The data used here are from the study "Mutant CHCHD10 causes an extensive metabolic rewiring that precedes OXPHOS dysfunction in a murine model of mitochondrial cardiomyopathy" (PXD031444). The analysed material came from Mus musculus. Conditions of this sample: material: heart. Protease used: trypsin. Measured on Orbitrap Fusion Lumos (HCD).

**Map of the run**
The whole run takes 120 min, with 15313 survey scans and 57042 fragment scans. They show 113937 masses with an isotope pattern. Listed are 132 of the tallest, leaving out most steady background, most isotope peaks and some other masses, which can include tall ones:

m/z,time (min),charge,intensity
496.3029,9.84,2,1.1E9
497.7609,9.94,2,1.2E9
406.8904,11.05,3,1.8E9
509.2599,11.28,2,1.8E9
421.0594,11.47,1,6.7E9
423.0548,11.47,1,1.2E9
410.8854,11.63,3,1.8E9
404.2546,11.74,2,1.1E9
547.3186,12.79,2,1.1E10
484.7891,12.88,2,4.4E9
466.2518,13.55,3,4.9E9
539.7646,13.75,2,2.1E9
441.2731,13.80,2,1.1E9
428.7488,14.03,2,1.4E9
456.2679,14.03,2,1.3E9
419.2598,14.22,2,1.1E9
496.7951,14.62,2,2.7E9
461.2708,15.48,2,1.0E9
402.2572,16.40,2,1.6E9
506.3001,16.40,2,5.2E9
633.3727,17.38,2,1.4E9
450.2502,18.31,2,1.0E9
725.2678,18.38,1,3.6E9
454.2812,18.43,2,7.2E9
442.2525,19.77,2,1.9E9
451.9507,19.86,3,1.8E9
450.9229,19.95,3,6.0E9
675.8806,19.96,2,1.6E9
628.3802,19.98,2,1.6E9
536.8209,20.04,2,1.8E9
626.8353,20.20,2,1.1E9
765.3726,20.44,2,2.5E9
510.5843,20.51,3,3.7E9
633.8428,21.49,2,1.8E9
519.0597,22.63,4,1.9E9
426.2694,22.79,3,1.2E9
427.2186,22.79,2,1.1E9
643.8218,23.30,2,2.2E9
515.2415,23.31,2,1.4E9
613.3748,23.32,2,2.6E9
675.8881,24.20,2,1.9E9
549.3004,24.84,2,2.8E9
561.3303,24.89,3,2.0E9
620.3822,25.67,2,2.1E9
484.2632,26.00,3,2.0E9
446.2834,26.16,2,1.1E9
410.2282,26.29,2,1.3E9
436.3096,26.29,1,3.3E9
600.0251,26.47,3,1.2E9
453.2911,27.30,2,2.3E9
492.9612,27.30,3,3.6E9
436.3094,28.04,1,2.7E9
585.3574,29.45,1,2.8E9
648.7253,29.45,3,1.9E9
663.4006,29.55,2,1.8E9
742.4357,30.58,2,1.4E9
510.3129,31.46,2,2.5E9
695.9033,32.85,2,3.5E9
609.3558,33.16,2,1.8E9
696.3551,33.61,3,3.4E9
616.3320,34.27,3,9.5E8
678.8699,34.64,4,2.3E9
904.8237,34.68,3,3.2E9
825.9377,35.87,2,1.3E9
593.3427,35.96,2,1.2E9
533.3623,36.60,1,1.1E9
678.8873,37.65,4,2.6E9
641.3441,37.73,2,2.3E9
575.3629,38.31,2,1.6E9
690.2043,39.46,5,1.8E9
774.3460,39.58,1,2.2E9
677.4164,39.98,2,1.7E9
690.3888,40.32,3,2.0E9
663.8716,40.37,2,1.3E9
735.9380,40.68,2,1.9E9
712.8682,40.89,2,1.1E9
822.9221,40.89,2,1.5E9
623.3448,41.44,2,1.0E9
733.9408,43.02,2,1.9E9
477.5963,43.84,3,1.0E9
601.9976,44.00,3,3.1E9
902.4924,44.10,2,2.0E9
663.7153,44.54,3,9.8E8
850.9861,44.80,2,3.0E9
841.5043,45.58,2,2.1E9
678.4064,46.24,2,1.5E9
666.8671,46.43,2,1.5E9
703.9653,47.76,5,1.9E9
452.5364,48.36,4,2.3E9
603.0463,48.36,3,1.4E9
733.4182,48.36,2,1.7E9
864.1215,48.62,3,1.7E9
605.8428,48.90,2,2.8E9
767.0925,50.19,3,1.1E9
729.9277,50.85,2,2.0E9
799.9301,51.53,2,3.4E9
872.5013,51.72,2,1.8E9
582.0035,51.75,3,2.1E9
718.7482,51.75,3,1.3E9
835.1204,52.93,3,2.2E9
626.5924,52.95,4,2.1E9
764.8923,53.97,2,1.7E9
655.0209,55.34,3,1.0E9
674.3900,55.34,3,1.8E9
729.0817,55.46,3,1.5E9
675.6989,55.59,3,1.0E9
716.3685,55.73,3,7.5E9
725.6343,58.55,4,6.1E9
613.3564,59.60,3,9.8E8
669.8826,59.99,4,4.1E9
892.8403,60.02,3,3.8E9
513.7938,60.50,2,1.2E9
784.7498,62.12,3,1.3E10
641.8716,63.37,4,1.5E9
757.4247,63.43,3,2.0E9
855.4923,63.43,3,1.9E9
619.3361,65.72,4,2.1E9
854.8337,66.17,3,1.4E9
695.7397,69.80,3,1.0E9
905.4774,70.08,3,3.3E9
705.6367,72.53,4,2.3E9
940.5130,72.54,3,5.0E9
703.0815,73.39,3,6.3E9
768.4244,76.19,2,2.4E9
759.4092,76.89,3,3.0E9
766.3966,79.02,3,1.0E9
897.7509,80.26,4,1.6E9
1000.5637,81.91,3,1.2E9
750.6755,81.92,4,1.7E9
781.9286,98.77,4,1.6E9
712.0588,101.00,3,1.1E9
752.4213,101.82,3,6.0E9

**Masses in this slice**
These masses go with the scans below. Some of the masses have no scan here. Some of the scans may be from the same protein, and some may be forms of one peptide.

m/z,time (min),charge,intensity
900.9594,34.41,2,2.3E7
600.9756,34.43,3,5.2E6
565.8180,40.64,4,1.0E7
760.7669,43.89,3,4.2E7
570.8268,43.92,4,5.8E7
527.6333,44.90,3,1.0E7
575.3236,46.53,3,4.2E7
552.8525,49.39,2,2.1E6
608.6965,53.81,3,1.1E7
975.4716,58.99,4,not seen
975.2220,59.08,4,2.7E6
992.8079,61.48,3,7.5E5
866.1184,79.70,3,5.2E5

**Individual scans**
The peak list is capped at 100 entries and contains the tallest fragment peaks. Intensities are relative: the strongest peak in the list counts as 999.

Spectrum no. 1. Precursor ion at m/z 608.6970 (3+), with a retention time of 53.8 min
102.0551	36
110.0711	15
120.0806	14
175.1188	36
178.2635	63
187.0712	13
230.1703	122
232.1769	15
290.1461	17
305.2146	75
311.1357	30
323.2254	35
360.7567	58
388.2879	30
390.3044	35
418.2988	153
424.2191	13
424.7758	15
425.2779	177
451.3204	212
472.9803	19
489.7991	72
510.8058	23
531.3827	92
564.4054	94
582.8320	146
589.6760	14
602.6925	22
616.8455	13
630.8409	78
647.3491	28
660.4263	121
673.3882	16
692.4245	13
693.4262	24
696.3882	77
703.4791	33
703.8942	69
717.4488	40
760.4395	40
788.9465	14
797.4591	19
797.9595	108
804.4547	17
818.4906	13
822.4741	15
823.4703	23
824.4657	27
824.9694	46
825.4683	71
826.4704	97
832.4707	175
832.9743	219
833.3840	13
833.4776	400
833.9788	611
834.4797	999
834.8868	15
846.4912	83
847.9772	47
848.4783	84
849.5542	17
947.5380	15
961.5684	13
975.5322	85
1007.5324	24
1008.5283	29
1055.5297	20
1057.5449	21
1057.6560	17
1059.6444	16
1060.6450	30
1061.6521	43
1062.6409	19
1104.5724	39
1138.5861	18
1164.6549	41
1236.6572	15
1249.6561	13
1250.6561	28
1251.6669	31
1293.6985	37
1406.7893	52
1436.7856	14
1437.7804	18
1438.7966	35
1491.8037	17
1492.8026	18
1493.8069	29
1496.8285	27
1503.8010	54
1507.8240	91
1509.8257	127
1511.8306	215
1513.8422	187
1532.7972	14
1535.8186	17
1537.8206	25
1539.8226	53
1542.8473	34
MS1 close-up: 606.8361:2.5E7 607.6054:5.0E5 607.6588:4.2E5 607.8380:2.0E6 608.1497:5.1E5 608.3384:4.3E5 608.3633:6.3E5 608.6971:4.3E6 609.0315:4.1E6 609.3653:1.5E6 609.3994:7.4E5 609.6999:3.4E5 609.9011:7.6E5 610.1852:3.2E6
Annotated peaks:
y1: 451.3204
y2: 564.4054
y3²⁺: 360.7567
y4: 849.5542
y4²⁺: 425.2779
y5²⁺: 489.7991
y7: 1164.6549
y7²⁺: 582.8320
y8: 1293.6985
y8²⁺: 647.3491
y9: 1406.7893
y9²⁺: 703.8942
b1: 418.2988
b2: 531.3827
b3: 660.4263
b4: 717.4488
b5: 846.4912
b6: 975.5322
b7: 1104.5724
b8²⁺: 630.8409
y3-NH3: 703.4791
y5-NH3: 961.5684
a1: 390.3044
a5: 818.4906
a6: 947.5380
prec-H2O³⁺: 602.6925
E immonium: 102.0551
whole tag: 305.2146
ID: [TMTpro]-LLEGEEERLK[TMTpro], probability 0.99
Protein: Lamin-B1 (Lmnb1, P14733) (or a close relative)

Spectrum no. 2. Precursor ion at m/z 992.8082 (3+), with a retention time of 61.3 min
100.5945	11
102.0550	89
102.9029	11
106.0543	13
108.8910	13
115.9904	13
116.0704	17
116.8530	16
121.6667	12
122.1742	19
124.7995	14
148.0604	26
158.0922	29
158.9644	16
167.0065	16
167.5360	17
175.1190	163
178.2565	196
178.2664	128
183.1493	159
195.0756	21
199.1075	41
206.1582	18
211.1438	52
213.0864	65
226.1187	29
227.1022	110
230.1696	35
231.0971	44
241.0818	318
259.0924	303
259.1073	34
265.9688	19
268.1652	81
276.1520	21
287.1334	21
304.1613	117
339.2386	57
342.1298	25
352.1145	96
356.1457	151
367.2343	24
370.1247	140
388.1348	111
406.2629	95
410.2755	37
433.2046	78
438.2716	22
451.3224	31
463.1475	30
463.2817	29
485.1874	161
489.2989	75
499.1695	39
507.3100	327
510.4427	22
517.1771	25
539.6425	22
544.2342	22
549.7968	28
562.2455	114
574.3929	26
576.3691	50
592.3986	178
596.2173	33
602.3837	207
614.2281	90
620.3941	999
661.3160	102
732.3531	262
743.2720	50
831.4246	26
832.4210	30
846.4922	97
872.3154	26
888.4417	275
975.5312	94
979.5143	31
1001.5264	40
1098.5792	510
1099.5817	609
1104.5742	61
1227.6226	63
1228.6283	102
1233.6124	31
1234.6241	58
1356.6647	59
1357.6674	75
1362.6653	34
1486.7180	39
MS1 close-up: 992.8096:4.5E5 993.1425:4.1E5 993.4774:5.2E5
Annotated peaks:
y1: 175.1190
y2: 304.1613
y3: 433.2046
y4: 562.2455
y5: 661.3160
y6: 732.3531
y7: 831.4246
y8: 888.4417
y9: 1001.5264
y10: 1098.5792
y10²⁺: 549.7968
y11: 1227.6226
y12: 1356.6647
b1: 406.2629
b2: 507.3100
b3: 620.3941
b5: 846.4922
b6: 975.5312
b7: 1104.5742
b8: 1233.6124
b9: 1362.6653
y1-NH3: 158.0922
y2-NH3: 287.1334
y4-H2O: 544.2342
b2-H2O: 489.2989
b3-H2O: 602.3837
a3: 592.3986
IP-CO internal: 183.1493
PE-CO internal: 199.1075
IP internal: 211.1438
PE internal: 227.1022
EE-CO internal: 231.0971
EE-H2O internal: 241.0818
EE internal: 259.0924
PIG internal: 268.1652
PEE internal: 356.1457
PIGV internal: 367.2343
EEE-H2O internal: 370.1247
EEE internal: 388.1348
PIGVA internal: 438.2716
PEEE internal: 485.1874
EEEE internal: 517.1771
PEEEE internal: 614.2281
PEEEEE internal: 743.2720
E immonium: 102.0550
y10 isotope: 1099.5817
y12 isotope: 1357.6674
ID: [TMTpro]-TTIPEEEEEEEEEPIGVAVEEER, probability 0.99
Protein: Lamin-B1 (Lmnb1, P14733)

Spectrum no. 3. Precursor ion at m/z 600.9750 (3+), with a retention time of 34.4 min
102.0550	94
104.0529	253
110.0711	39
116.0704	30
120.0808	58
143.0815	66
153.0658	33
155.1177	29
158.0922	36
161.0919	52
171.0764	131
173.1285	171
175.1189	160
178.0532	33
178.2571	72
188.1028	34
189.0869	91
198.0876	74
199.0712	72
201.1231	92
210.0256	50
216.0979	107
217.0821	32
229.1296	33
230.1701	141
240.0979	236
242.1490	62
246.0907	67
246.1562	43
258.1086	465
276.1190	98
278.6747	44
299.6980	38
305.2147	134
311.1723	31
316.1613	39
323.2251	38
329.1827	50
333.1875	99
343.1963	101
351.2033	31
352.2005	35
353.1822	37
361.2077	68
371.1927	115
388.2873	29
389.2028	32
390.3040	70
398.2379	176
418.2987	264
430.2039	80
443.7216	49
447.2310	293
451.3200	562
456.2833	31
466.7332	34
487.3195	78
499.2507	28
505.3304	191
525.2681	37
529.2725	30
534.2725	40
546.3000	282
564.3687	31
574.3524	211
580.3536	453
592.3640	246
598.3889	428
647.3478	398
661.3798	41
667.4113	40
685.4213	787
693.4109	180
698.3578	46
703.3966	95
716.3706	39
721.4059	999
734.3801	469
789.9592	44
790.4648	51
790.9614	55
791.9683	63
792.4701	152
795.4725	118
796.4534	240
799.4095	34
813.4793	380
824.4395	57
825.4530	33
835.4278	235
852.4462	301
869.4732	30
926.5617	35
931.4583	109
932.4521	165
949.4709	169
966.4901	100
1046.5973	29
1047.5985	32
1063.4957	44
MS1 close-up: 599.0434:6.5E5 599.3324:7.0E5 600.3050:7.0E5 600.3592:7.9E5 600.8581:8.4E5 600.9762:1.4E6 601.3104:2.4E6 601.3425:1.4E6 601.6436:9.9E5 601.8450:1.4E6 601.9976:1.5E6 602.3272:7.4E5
Annotated peaks:
y1: 175.1189
y2: 246.1562
y3: 333.1875
y4: 447.2310
y5: 546.3000
y6: 647.3478
y7: 734.3801
y8: 835.4278
y9: 949.4709
b1: 418.2987
b2: 505.3304
b3: 592.3640
b4: 721.4059
b5: 852.4462
b6: 966.4901
y1-NH3: 158.0922
y2-NH3: 229.1296
y3-NH3: 316.1613
y4-NH3: 430.2039
y5-NH3: 529.2725
y7-H2O: 716.3706
y9-H2O: 931.4583
y9-NH3: 932.4521
b2-H2O: 487.3195
b3-H2O: 574.3524
b4-H2O: 703.3966
a1: 390.3040
a3: 564.3687
a4: 693.4109
TS-CO internal: 161.0919
TS-H2O internal: 171.0764
TV-CO internal: 173.1285
NT-CO internal: 188.1028
TS internal: 189.0869
NT-H2O internal: 198.0876
SE-H2O internal: 199.0712
TV internal: 201.1231
NT internal: 216.0979
SE internal: 217.0821
MN internal: 246.0907
TSTV internal: 389.2028
E immonium: 102.0550
M immonium: 104.0529
whole tag: 305.2147
ID: [TMTpro]-LSSEMNTSTVNSAR, probability 0.99
Protein: Lamin-B1 (Lmnb1, P14733)

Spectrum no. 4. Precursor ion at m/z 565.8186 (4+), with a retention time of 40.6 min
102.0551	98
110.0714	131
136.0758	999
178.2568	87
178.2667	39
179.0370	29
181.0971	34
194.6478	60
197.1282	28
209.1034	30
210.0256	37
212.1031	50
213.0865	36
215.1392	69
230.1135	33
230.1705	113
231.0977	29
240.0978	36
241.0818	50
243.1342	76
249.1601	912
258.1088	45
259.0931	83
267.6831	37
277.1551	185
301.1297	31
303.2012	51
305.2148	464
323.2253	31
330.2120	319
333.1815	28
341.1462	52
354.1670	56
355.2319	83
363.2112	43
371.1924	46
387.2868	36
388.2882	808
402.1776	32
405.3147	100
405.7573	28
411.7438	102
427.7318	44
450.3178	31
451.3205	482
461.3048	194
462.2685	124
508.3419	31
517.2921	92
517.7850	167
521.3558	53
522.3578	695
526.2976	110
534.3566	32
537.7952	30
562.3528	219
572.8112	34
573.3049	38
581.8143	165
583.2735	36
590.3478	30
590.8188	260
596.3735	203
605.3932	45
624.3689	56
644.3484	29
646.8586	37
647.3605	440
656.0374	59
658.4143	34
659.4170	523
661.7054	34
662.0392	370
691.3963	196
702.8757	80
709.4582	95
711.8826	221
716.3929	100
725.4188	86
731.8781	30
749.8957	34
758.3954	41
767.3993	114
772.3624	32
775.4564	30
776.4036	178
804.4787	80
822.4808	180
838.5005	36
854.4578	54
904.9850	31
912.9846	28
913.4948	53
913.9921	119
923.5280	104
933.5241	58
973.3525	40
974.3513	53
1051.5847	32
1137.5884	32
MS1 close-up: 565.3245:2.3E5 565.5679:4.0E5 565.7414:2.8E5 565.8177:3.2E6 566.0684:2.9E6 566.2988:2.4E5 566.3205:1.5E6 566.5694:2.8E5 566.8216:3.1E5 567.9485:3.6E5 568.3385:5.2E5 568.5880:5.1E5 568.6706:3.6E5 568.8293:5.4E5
Annotated peaks:
y1: 451.3205
y2: 522.3578
y3: 659.4170
y3²⁺: 330.2120
y4: 822.4808
y4²⁺: 411.7438
y5: 923.5280
y5²⁺: 462.2685
y6: 1051.5847
y6²⁺: 526.2976
y7²⁺: 590.8188
y8²⁺: 647.3605
y9²⁺: 711.8826
y10²⁺: 776.4036
y11³⁺: 662.0392
y12³⁺: 716.3929
b2: 277.1551
b3: 709.4582
b3²⁺: 355.2319
b4: 838.5005
y6-H2O²⁺: 517.2921
y6-NH3²⁺: 517.7850
y7-H2O²⁺: 581.8143
y9-H2O²⁺: 702.8757
y10-H2O²⁺: 767.3993
a2: 249.1601
HA internal: 209.1034
QT-H2O internal: 212.1031
EL-CO internal: 215.1392
QT internal: 230.1135
EE-CO internal: 231.0977
EQ-H2O internal: 240.0978
EE-H2O internal: 241.0818
EL internal: 243.1342
EQ internal: 258.1088
EE internal: 259.0931
YH internal: 301.1297
LEQ internal: 371.1924
TYH internal: 402.1776
K[TMTpro]E-CO internal: 534.3566
K[TMTpro]E internal: 562.3528
YK[TMTpro] internal: 596.3735
K[TMTpro]EE internal: 691.3963
YK[TMTpro]E internal: 725.4188
K[TMTpro]EEL internal: 804.4787
YK[TMTpro]EE internal: 854.4578
E immonium: 102.0551
H immonium: 110.0714
Y immonium: 136.0758
whole tag: 305.2148
ID: LYK[TMTpro]EELEQTYHAK[TMTpro], probability 0.99
Protein: Lamin-B1 (Lmnb1, P14733)

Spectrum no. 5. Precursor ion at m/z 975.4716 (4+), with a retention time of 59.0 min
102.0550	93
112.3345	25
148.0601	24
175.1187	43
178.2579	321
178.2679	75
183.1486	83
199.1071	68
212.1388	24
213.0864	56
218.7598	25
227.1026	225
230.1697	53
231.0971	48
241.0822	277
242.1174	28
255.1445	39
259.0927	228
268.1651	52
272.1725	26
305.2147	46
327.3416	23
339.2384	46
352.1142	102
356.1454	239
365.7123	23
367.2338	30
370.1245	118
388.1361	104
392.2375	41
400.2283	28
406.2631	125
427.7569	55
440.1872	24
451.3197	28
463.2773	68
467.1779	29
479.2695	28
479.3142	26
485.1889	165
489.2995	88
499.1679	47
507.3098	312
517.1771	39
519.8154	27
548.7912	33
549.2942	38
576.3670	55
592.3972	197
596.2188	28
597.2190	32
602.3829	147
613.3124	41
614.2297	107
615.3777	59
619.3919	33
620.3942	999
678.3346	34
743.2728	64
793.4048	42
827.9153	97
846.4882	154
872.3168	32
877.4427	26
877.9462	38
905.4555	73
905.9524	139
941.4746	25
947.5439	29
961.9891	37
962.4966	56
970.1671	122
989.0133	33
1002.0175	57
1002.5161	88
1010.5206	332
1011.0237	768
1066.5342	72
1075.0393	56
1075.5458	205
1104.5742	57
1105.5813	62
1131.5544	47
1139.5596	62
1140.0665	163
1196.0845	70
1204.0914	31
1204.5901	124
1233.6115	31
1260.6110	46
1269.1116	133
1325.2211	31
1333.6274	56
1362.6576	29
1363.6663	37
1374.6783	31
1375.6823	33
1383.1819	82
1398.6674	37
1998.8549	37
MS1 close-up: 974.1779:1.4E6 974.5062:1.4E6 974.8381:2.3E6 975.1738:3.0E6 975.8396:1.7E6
Annotated peaks:
y1: 175.1187
y2: 272.1725
y4: 400.2283
y8: 941.4746
y9²⁺: 549.2942
y11²⁺: 678.3346
y14²⁺: 827.9153
y15²⁺: 877.4427
y16²⁺: 905.9524
y17²⁺: 962.4966
y18²⁺: 1011.0237
y19²⁺: 1075.5458
y20²⁺: 1140.0665
y21²⁺: 1204.5901
y22²⁺: 1269.1116
y23²⁺: 1333.6274
b1: 406.2631
b2: 507.3098
b3: 620.3942
b5: 846.4882
b7: 1104.5742
b8: 1233.6115
b9: 1362.6576
y2-NH3: 255.1445
y18-H2O²⁺: 1002.0175
y18-NH3²⁺: 1002.5161
y19-H2O²⁺: 1066.5342
y20-NH3²⁺: 1131.5544
y21-NH3²⁺: 1196.0845
y22-NH3²⁺: 1260.6110
b2-H2O: 489.2995
b3-H2O: 602.3829
a2: 479.3142
a3: 592.3972
PE internal: 227.1026
EE-CO internal: 231.0971
EE-H2O internal: 241.0822
EE internal: 259.0927
PIG internal: 268.1651
PEE internal: 356.1454
PIGV internal: 367.2338
EEE-H2O internal: 370.1245
EEE internal: 388.1361
PEEE internal: 485.1889
E immonium: 102.0550
whole tag: 305.2147
y15²⁺ isotope: 877.9462
b7 isotope: 1105.5813
b9 isotope: 1363.6663
ID: [TMTpro]-TTIPEEEEEEEEEPIGVAVEEERFHQQ[Deamidated]GAPR, probability 0.45; else [TMTpro]-TTIPEEEEEEEEEPIGVAVEEERFHQ[Deamidated]QGAPR, probability 0.35; else none of these, probability 0.20
Too few site-determining ions to place the modification firmly.
Protein: Lamin-B1 (Lmnb1, P14733)

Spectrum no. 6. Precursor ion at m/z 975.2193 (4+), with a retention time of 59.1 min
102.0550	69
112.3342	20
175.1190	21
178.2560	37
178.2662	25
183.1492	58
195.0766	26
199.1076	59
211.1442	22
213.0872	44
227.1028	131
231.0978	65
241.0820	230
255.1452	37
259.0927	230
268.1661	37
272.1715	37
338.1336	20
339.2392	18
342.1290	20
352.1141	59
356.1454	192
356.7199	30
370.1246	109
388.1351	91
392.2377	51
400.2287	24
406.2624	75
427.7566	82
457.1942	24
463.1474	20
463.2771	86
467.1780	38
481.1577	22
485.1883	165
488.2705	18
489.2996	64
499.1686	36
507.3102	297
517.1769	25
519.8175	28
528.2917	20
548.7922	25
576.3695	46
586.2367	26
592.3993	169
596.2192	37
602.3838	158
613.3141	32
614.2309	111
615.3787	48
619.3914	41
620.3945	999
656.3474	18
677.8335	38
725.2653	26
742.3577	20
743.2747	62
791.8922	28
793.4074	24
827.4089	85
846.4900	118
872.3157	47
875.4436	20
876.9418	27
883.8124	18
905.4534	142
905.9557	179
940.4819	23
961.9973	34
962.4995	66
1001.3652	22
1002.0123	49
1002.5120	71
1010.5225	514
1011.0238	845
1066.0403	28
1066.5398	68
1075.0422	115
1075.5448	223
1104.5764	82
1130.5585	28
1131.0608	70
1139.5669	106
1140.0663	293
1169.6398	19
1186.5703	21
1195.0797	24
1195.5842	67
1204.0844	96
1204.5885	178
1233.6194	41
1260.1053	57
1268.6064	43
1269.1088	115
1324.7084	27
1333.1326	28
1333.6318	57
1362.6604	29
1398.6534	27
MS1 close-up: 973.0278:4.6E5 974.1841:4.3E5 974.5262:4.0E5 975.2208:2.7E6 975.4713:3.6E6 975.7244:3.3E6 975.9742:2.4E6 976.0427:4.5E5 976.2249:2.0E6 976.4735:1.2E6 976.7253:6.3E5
Relative to scan 2, the neutral mass is about 921.45 Da heavier. Shared peaks include scan 2's b1, b2, b3, b5, b7, b8, b9 and y1. Shifted by that mass, divided by the ion's charge: scan 2's y10²⁺ to 1010.5225 (y18²⁺ here).
Annotated peaks:
y1: 175.1190
y2: 272.1715
y4: 400.2287
y5: 528.2917
y6: 656.3474
y7: 793.4074
y8: 940.4819
y9²⁺: 548.7922
y10²⁺: 613.3141
y11²⁺: 677.8335
y12²⁺: 742.3577
y13²⁺: 791.8922
y14²⁺: 827.4089
y15²⁺: 876.9418
y16²⁺: 905.4534
y17²⁺: 961.9973
y18²⁺: 1010.5225
y19²⁺: 1075.0422
y20²⁺: 1139.5669
y21²⁺: 1204.0844
y22²⁺: 1268.6064
y23²⁺: 1333.1326
b1: 406.2624
b2: 507.3102
b3: 620.3945
b5: 846.4900
b7: 1104.5764
b8: 1233.6194
b9: 1362.6604
y2-NH3: 255.1452
y18-NH3²⁺: 1002.0123
y19-H2O²⁺: 1066.0403
y19-NH3²⁺: 1066.5398
y20-H2O²⁺: 1130.5585
y20-NH3²⁺: 1131.0608
y21-H2O²⁺: 1195.0797
y21-NH3²⁺: 1195.5842
y22-NH3²⁺: 1260.1053
b2-H2O: 489.2996
b3-H2O: 602.3838
a3: 592.3993
IP-CO internal: 183.1492
PE-CO internal: 199.1076
IP internal: 211.1442
PE internal: 227.1028
EE-CO internal: 231.0978
EE-H2O internal: 241.0820
EE internal: 259.0927
PIG internal: 268.1661
PEE-H2O internal: 338.1336
PEE internal: 356.1454
EEE-H2O internal: 370.1246
EEE internal: 388.1351
PEEE internal: 485.1883
EEEE internal: 517.1769
PEEEE internal: 614.2309
PEEEEE internal: 743.2747
E immonium: 102.0550
y16²⁺ isotope: 905.9557
y17²⁺ isotope: 962.4995
y18-NH3²⁺ isotope: 1002.5120
y18²⁺ isotope: 1011.0238
y19²⁺ isotope: 1075.5448
y21²⁺ isotope: 1204.5885
y22²⁺ isotope: 1269.1088
y23²⁺ isotope: 1333.6318
ID: [TMTpro]-TTIPEEEEEEEEEPIGVAVEEERFHQQGAPR, probability 0.99
Protein: Lamin-B1 (Lmnb1, P14733)

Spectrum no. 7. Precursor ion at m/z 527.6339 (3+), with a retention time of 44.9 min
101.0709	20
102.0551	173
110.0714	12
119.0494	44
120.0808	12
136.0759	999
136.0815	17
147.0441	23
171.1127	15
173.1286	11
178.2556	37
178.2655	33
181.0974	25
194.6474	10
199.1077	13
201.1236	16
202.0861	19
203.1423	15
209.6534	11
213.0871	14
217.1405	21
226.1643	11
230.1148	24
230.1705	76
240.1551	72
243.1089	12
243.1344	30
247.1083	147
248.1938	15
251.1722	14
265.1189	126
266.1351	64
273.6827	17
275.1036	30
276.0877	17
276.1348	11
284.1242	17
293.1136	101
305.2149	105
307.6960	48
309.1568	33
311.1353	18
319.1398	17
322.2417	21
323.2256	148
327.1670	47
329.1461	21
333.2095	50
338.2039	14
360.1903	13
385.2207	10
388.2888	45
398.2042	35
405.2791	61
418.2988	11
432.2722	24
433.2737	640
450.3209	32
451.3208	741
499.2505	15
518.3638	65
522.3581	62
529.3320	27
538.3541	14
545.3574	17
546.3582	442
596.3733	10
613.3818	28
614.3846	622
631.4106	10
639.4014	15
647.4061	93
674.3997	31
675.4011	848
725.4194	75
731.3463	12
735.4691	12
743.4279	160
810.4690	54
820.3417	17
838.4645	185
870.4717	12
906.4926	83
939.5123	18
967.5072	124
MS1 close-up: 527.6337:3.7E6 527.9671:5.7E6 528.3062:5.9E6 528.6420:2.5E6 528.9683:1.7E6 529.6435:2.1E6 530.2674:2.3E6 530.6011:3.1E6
Annotated peaks:
y1: 451.3208
y1²⁺: 226.1643
y2: 614.3846
y2²⁺: 307.6960
y3: 743.4279
y4: 906.4926
b1: 433.2737
b2: 546.3582
b3: 675.4011
b4: 838.4645
b5: 967.5072
y2-H2O: 596.3733
y3-H2O: 725.4194
b2-NH3: 529.3320
a1: 405.2791
a2: 518.3638
a3: 647.4061
a4: 810.4690
a5: 939.5123
IE internal: 243.1344
EY-CO internal: 265.1189
EY-H2O internal: 275.1036
EY internal: 293.1136
Q immonium: 101.0709
E immonium: 102.0551
Y immonium: 136.0759
whole tag: 305.2149
ID: [TMTpro]-QIEYEYK[TMTpro], probability 0.99
Protein: Lamin-B1 (Lmnb1, P14733)

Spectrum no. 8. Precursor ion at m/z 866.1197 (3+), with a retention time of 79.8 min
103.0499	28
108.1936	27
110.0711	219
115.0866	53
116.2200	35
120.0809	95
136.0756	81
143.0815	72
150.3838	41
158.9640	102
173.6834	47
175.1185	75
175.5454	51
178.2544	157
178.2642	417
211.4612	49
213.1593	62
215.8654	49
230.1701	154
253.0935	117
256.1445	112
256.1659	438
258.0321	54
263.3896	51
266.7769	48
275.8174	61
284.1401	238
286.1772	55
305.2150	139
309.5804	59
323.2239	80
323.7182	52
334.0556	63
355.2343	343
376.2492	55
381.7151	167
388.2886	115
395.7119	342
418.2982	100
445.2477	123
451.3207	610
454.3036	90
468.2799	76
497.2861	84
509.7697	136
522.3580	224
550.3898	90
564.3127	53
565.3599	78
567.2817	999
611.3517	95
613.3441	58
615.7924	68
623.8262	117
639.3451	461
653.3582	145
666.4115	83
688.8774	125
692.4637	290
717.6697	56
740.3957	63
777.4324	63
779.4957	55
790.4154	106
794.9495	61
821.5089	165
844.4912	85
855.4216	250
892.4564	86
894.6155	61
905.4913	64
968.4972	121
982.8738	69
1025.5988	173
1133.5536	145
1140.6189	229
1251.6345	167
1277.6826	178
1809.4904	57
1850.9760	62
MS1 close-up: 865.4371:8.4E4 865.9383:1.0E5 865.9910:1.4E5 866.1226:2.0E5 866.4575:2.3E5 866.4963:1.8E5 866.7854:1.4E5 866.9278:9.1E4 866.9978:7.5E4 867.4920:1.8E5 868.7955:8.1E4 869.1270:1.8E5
Annotated peaks:
y1: 451.3207
y2: 611.3517
y3: 740.3957
y4: 855.4216
y5: 968.4972
y7: 1251.6345
b1: 468.2799
b3: 653.3582
b4: 790.4154
b4²⁺: 395.7119
b5²⁺: 445.2477
b6²⁺: 509.7697
b7: 1133.5536
b7²⁺: 567.2817
b8²⁺: 623.8262
H immonium: 110.0711
Y immonium: 136.0756
whole tag: 305.2150
ID: [TMTpro]-YQGHVEDLVPWIDEC[Carbamidomethyl]K[TMTpro], probability 0.99
Protein: Microtubule-actin cross-linking factor 1, isoforms 1/2/3/4 (Macf1, Q9QXZ0)

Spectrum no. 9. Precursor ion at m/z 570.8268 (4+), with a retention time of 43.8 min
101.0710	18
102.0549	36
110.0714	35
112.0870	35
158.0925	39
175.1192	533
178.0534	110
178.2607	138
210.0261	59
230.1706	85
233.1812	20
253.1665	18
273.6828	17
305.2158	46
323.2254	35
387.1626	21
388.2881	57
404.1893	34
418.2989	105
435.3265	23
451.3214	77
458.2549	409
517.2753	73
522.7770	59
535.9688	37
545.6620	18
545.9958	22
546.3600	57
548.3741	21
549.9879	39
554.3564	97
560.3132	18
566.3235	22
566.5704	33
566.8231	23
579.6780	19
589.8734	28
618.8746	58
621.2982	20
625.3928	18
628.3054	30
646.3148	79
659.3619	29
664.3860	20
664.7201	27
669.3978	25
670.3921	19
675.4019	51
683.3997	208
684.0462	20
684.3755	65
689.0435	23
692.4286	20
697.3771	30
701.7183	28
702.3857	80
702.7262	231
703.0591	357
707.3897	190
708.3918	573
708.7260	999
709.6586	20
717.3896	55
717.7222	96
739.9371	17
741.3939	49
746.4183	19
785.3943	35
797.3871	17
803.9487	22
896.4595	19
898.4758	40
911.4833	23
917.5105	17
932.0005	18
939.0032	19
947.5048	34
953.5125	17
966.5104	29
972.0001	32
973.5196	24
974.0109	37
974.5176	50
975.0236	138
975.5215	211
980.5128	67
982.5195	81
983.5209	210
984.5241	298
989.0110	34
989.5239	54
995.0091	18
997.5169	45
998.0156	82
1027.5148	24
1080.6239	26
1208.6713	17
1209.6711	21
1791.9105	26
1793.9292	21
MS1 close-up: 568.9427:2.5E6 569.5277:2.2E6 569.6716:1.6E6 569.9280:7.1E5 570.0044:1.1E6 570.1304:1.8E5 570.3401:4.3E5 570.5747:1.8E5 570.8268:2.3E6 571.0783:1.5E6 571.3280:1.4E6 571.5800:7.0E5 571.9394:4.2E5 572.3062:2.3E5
Annotated peaks:
y1: 175.1192
y3: 404.1893
y4: 517.2753
y5: 646.3148
y7²⁺: 458.2549
y8²⁺: 522.7770
y10³⁺: 535.9688
y12²⁺: 932.0005
b1: 418.2989
b2: 546.3600
b3: 675.4019
b4²⁺: 554.3564
b5²⁺: 618.8746
b6²⁺: 683.3997
b7²⁺: 739.9371
b8³⁺: 545.6620
b11³⁺: 664.3860
b12³⁺: 702.7262
y1-NH3: 158.0925
y3-NH3: 387.1626
y5-H2O: 628.3054
y6-NH3: 785.3943
y7-NH3: 898.4758
y8-NH3: 1027.5148
prec-H2O⁴⁺: 566.3235
prec-NH3⁴⁺: 566.5704
Q immonium: 101.0710
E immonium: 102.0549
R-NH3 immonium: 112.0870
whole tag: 305.2158
b8³⁺ isotope: 545.9958
prec-NH3⁴⁺ isotope: 566.8231
b11³⁺ isotope: 664.7201
b12³⁺ isotope: 703.0591
ID: [TMTpro]-LQEK[TMTpro]EELRELNDR, probability 0.99
Protein: Lamin-B1 (Lmnb1, P14733) (or a close relative)

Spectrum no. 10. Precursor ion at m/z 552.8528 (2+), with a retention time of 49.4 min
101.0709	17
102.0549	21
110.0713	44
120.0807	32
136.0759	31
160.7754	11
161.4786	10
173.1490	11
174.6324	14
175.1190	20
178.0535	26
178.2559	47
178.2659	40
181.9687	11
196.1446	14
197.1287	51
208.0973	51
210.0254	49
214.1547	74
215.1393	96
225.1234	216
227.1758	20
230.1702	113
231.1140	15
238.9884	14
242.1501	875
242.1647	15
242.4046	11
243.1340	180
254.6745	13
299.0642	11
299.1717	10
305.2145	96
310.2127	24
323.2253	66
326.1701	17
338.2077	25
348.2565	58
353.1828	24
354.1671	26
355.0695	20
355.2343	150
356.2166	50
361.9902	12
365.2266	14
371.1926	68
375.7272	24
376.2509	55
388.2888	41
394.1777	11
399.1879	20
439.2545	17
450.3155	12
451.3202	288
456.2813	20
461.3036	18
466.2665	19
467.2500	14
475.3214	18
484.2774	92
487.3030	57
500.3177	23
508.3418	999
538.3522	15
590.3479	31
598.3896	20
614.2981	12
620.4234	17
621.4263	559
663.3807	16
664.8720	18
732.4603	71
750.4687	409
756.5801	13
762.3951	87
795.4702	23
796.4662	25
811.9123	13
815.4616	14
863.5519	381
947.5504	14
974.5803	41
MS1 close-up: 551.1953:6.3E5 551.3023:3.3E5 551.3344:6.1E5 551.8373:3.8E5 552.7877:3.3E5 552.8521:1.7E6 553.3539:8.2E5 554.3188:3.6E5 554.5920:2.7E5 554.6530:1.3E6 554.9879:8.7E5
Annotated peaks:
y1: 451.3202
y2: 508.3418
y3: 621.4263
y4: 750.4687
y5: 863.5519
b2: 242.1501
b3: 355.2343
b4: 484.2774
y4-H2O: 732.4603
y6-NH3: 974.5803
y6-H2O²⁺: 487.3030
b2-NH3: 225.1234
b3-NH3: 338.2077
b4-H2O: 466.2665
b4-NH3: 467.2500
a2: 214.1547
a4: 456.2813
IE-CO internal: 215.1393
IE internal: 243.1340
QIE-H2O internal: 353.1828
IEL internal: 356.2166
QIE internal: 371.1926
Q immonium: 101.0709
E immonium: 102.0549
whole tag: 305.2145
ID: LQIELGK[TMTpro], probability 0.65; else LQIEIGK[TMTpro], probability 0.30
I/L variants: identical fragment masses.
Protein: Lamin-B1 (Lmnb1, P14733) (or a close relative)

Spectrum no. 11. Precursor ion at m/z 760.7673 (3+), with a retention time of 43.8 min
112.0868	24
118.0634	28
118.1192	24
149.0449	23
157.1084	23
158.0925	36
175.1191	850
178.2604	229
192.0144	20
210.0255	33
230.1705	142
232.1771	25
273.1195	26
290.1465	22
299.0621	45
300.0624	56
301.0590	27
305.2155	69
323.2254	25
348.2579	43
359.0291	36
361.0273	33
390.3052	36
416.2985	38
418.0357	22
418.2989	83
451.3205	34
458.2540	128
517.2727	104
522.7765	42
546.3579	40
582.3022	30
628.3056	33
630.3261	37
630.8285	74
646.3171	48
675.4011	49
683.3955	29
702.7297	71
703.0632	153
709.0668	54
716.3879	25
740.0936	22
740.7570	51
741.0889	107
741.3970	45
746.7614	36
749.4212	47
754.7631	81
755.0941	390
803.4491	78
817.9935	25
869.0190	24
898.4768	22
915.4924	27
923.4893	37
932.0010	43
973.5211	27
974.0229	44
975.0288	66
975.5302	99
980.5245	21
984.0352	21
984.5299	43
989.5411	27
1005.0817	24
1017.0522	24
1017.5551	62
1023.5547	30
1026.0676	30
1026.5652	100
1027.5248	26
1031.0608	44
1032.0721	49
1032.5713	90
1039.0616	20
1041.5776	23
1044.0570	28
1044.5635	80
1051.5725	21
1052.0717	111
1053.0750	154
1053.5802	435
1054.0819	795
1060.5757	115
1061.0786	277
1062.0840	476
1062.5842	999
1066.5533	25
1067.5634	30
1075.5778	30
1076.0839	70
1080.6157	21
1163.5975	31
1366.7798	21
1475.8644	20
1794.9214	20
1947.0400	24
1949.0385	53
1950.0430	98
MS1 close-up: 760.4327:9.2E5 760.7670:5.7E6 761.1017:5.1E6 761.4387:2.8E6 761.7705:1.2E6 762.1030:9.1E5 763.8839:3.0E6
Same neutral mass as scan 9, at another charge and at about the same time. Recurring here: that scan's b3, b6²⁺, y1, y4, y5, y7²⁺, y8²⁺ and y12²⁺.
Annotated peaks:
y1: 175.1191
y2: 290.1465
y4: 517.2727
y5: 646.3171
y7²⁺: 458.2540
y8²⁺: 522.7765
y10²⁺: 803.4491
y12²⁺: 932.0010
b1: 418.2989
b2: 546.3579
b3: 675.4011
b6²⁺: 683.3955
b8²⁺: 817.9935
b12²⁺: 1053.5802
y1-H2O: 157.1084
y1-NH3: 158.0925
y2-NH3: 273.1195
y5-H2O: 628.3056
y7-NH3: 898.4768
y8-NH3: 1027.5248
y12-NH3²⁺: 923.4893
a1: 390.3052
prec-H2O³⁺: 754.7631
prec-NH3³⁺: 755.0941
R-NH3 immonium: 112.0868
whole tag: 305.2155
b12²⁺ isotope: 1054.0819
ID: [TMTpro]-LQEK[TMTpro]EELRELNDR, probability 0.99
Protein: Lamin-B1 (Lmnb1, P14733) (or a close relative)

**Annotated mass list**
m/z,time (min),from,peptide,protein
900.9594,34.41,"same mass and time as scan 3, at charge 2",[TMTpro]-LSSEMNTSTVNSAR,Lmnb1
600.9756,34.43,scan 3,[TMTpro]-LSSEMNTSTVNSAR,Lmnb1
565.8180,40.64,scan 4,LYK[TMTpro]EELEQTYHAK[TMTpro],Lmnb1
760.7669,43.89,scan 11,[TMTpro]-LQEK[TMTpro]EELRELNDR,Lmnb1 (or a close relative)
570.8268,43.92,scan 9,[TMTpro]-LQEK[TMTpro]EELRELNDR,Lmnb1 (or a close relative)
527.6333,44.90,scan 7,[TMTpro]-QIEYEYK[TMTpro],Lmnb1
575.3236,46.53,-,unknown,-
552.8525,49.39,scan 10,LQIELGK[TMTpro] (I or L uncertain),Lmnb1 (or a close relative)
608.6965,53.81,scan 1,[TMTpro]-LLEGEEERLK[TMTpro],Lmnb1 (or a close relative)
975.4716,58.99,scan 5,[TMTpro]-TTIPEEEEEEEEEPIGVAVEEERFHQQ[Deamidated]GAPR (site uncertain),Lmnb1
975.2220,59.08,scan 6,[TMTpro]-TTIPEEEEEEEEEPIGVAVEEERFHQQGAPR,Lmnb1
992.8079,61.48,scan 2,[TMTpro]-TTIPEEEEEEEEEPIGVAVEEER,Lmnb1
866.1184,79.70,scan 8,[TMTpro]-YQGHVEDLVPWIDEC[Carbamidomethyl]K[TMTpro],Macf1

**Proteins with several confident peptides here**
- Scans 1, 2, 3, 4, 5, 6, 7, 9, 10 and 11: 8 peptides of Lamin-B1 (Lmnb1, P14733). These scans cover residues 31-43, 104-110, 236-242, 260-272, 278-291, 381-390 and 549-579 of its 588 residues. 3 of the peptides could also come from a close relative.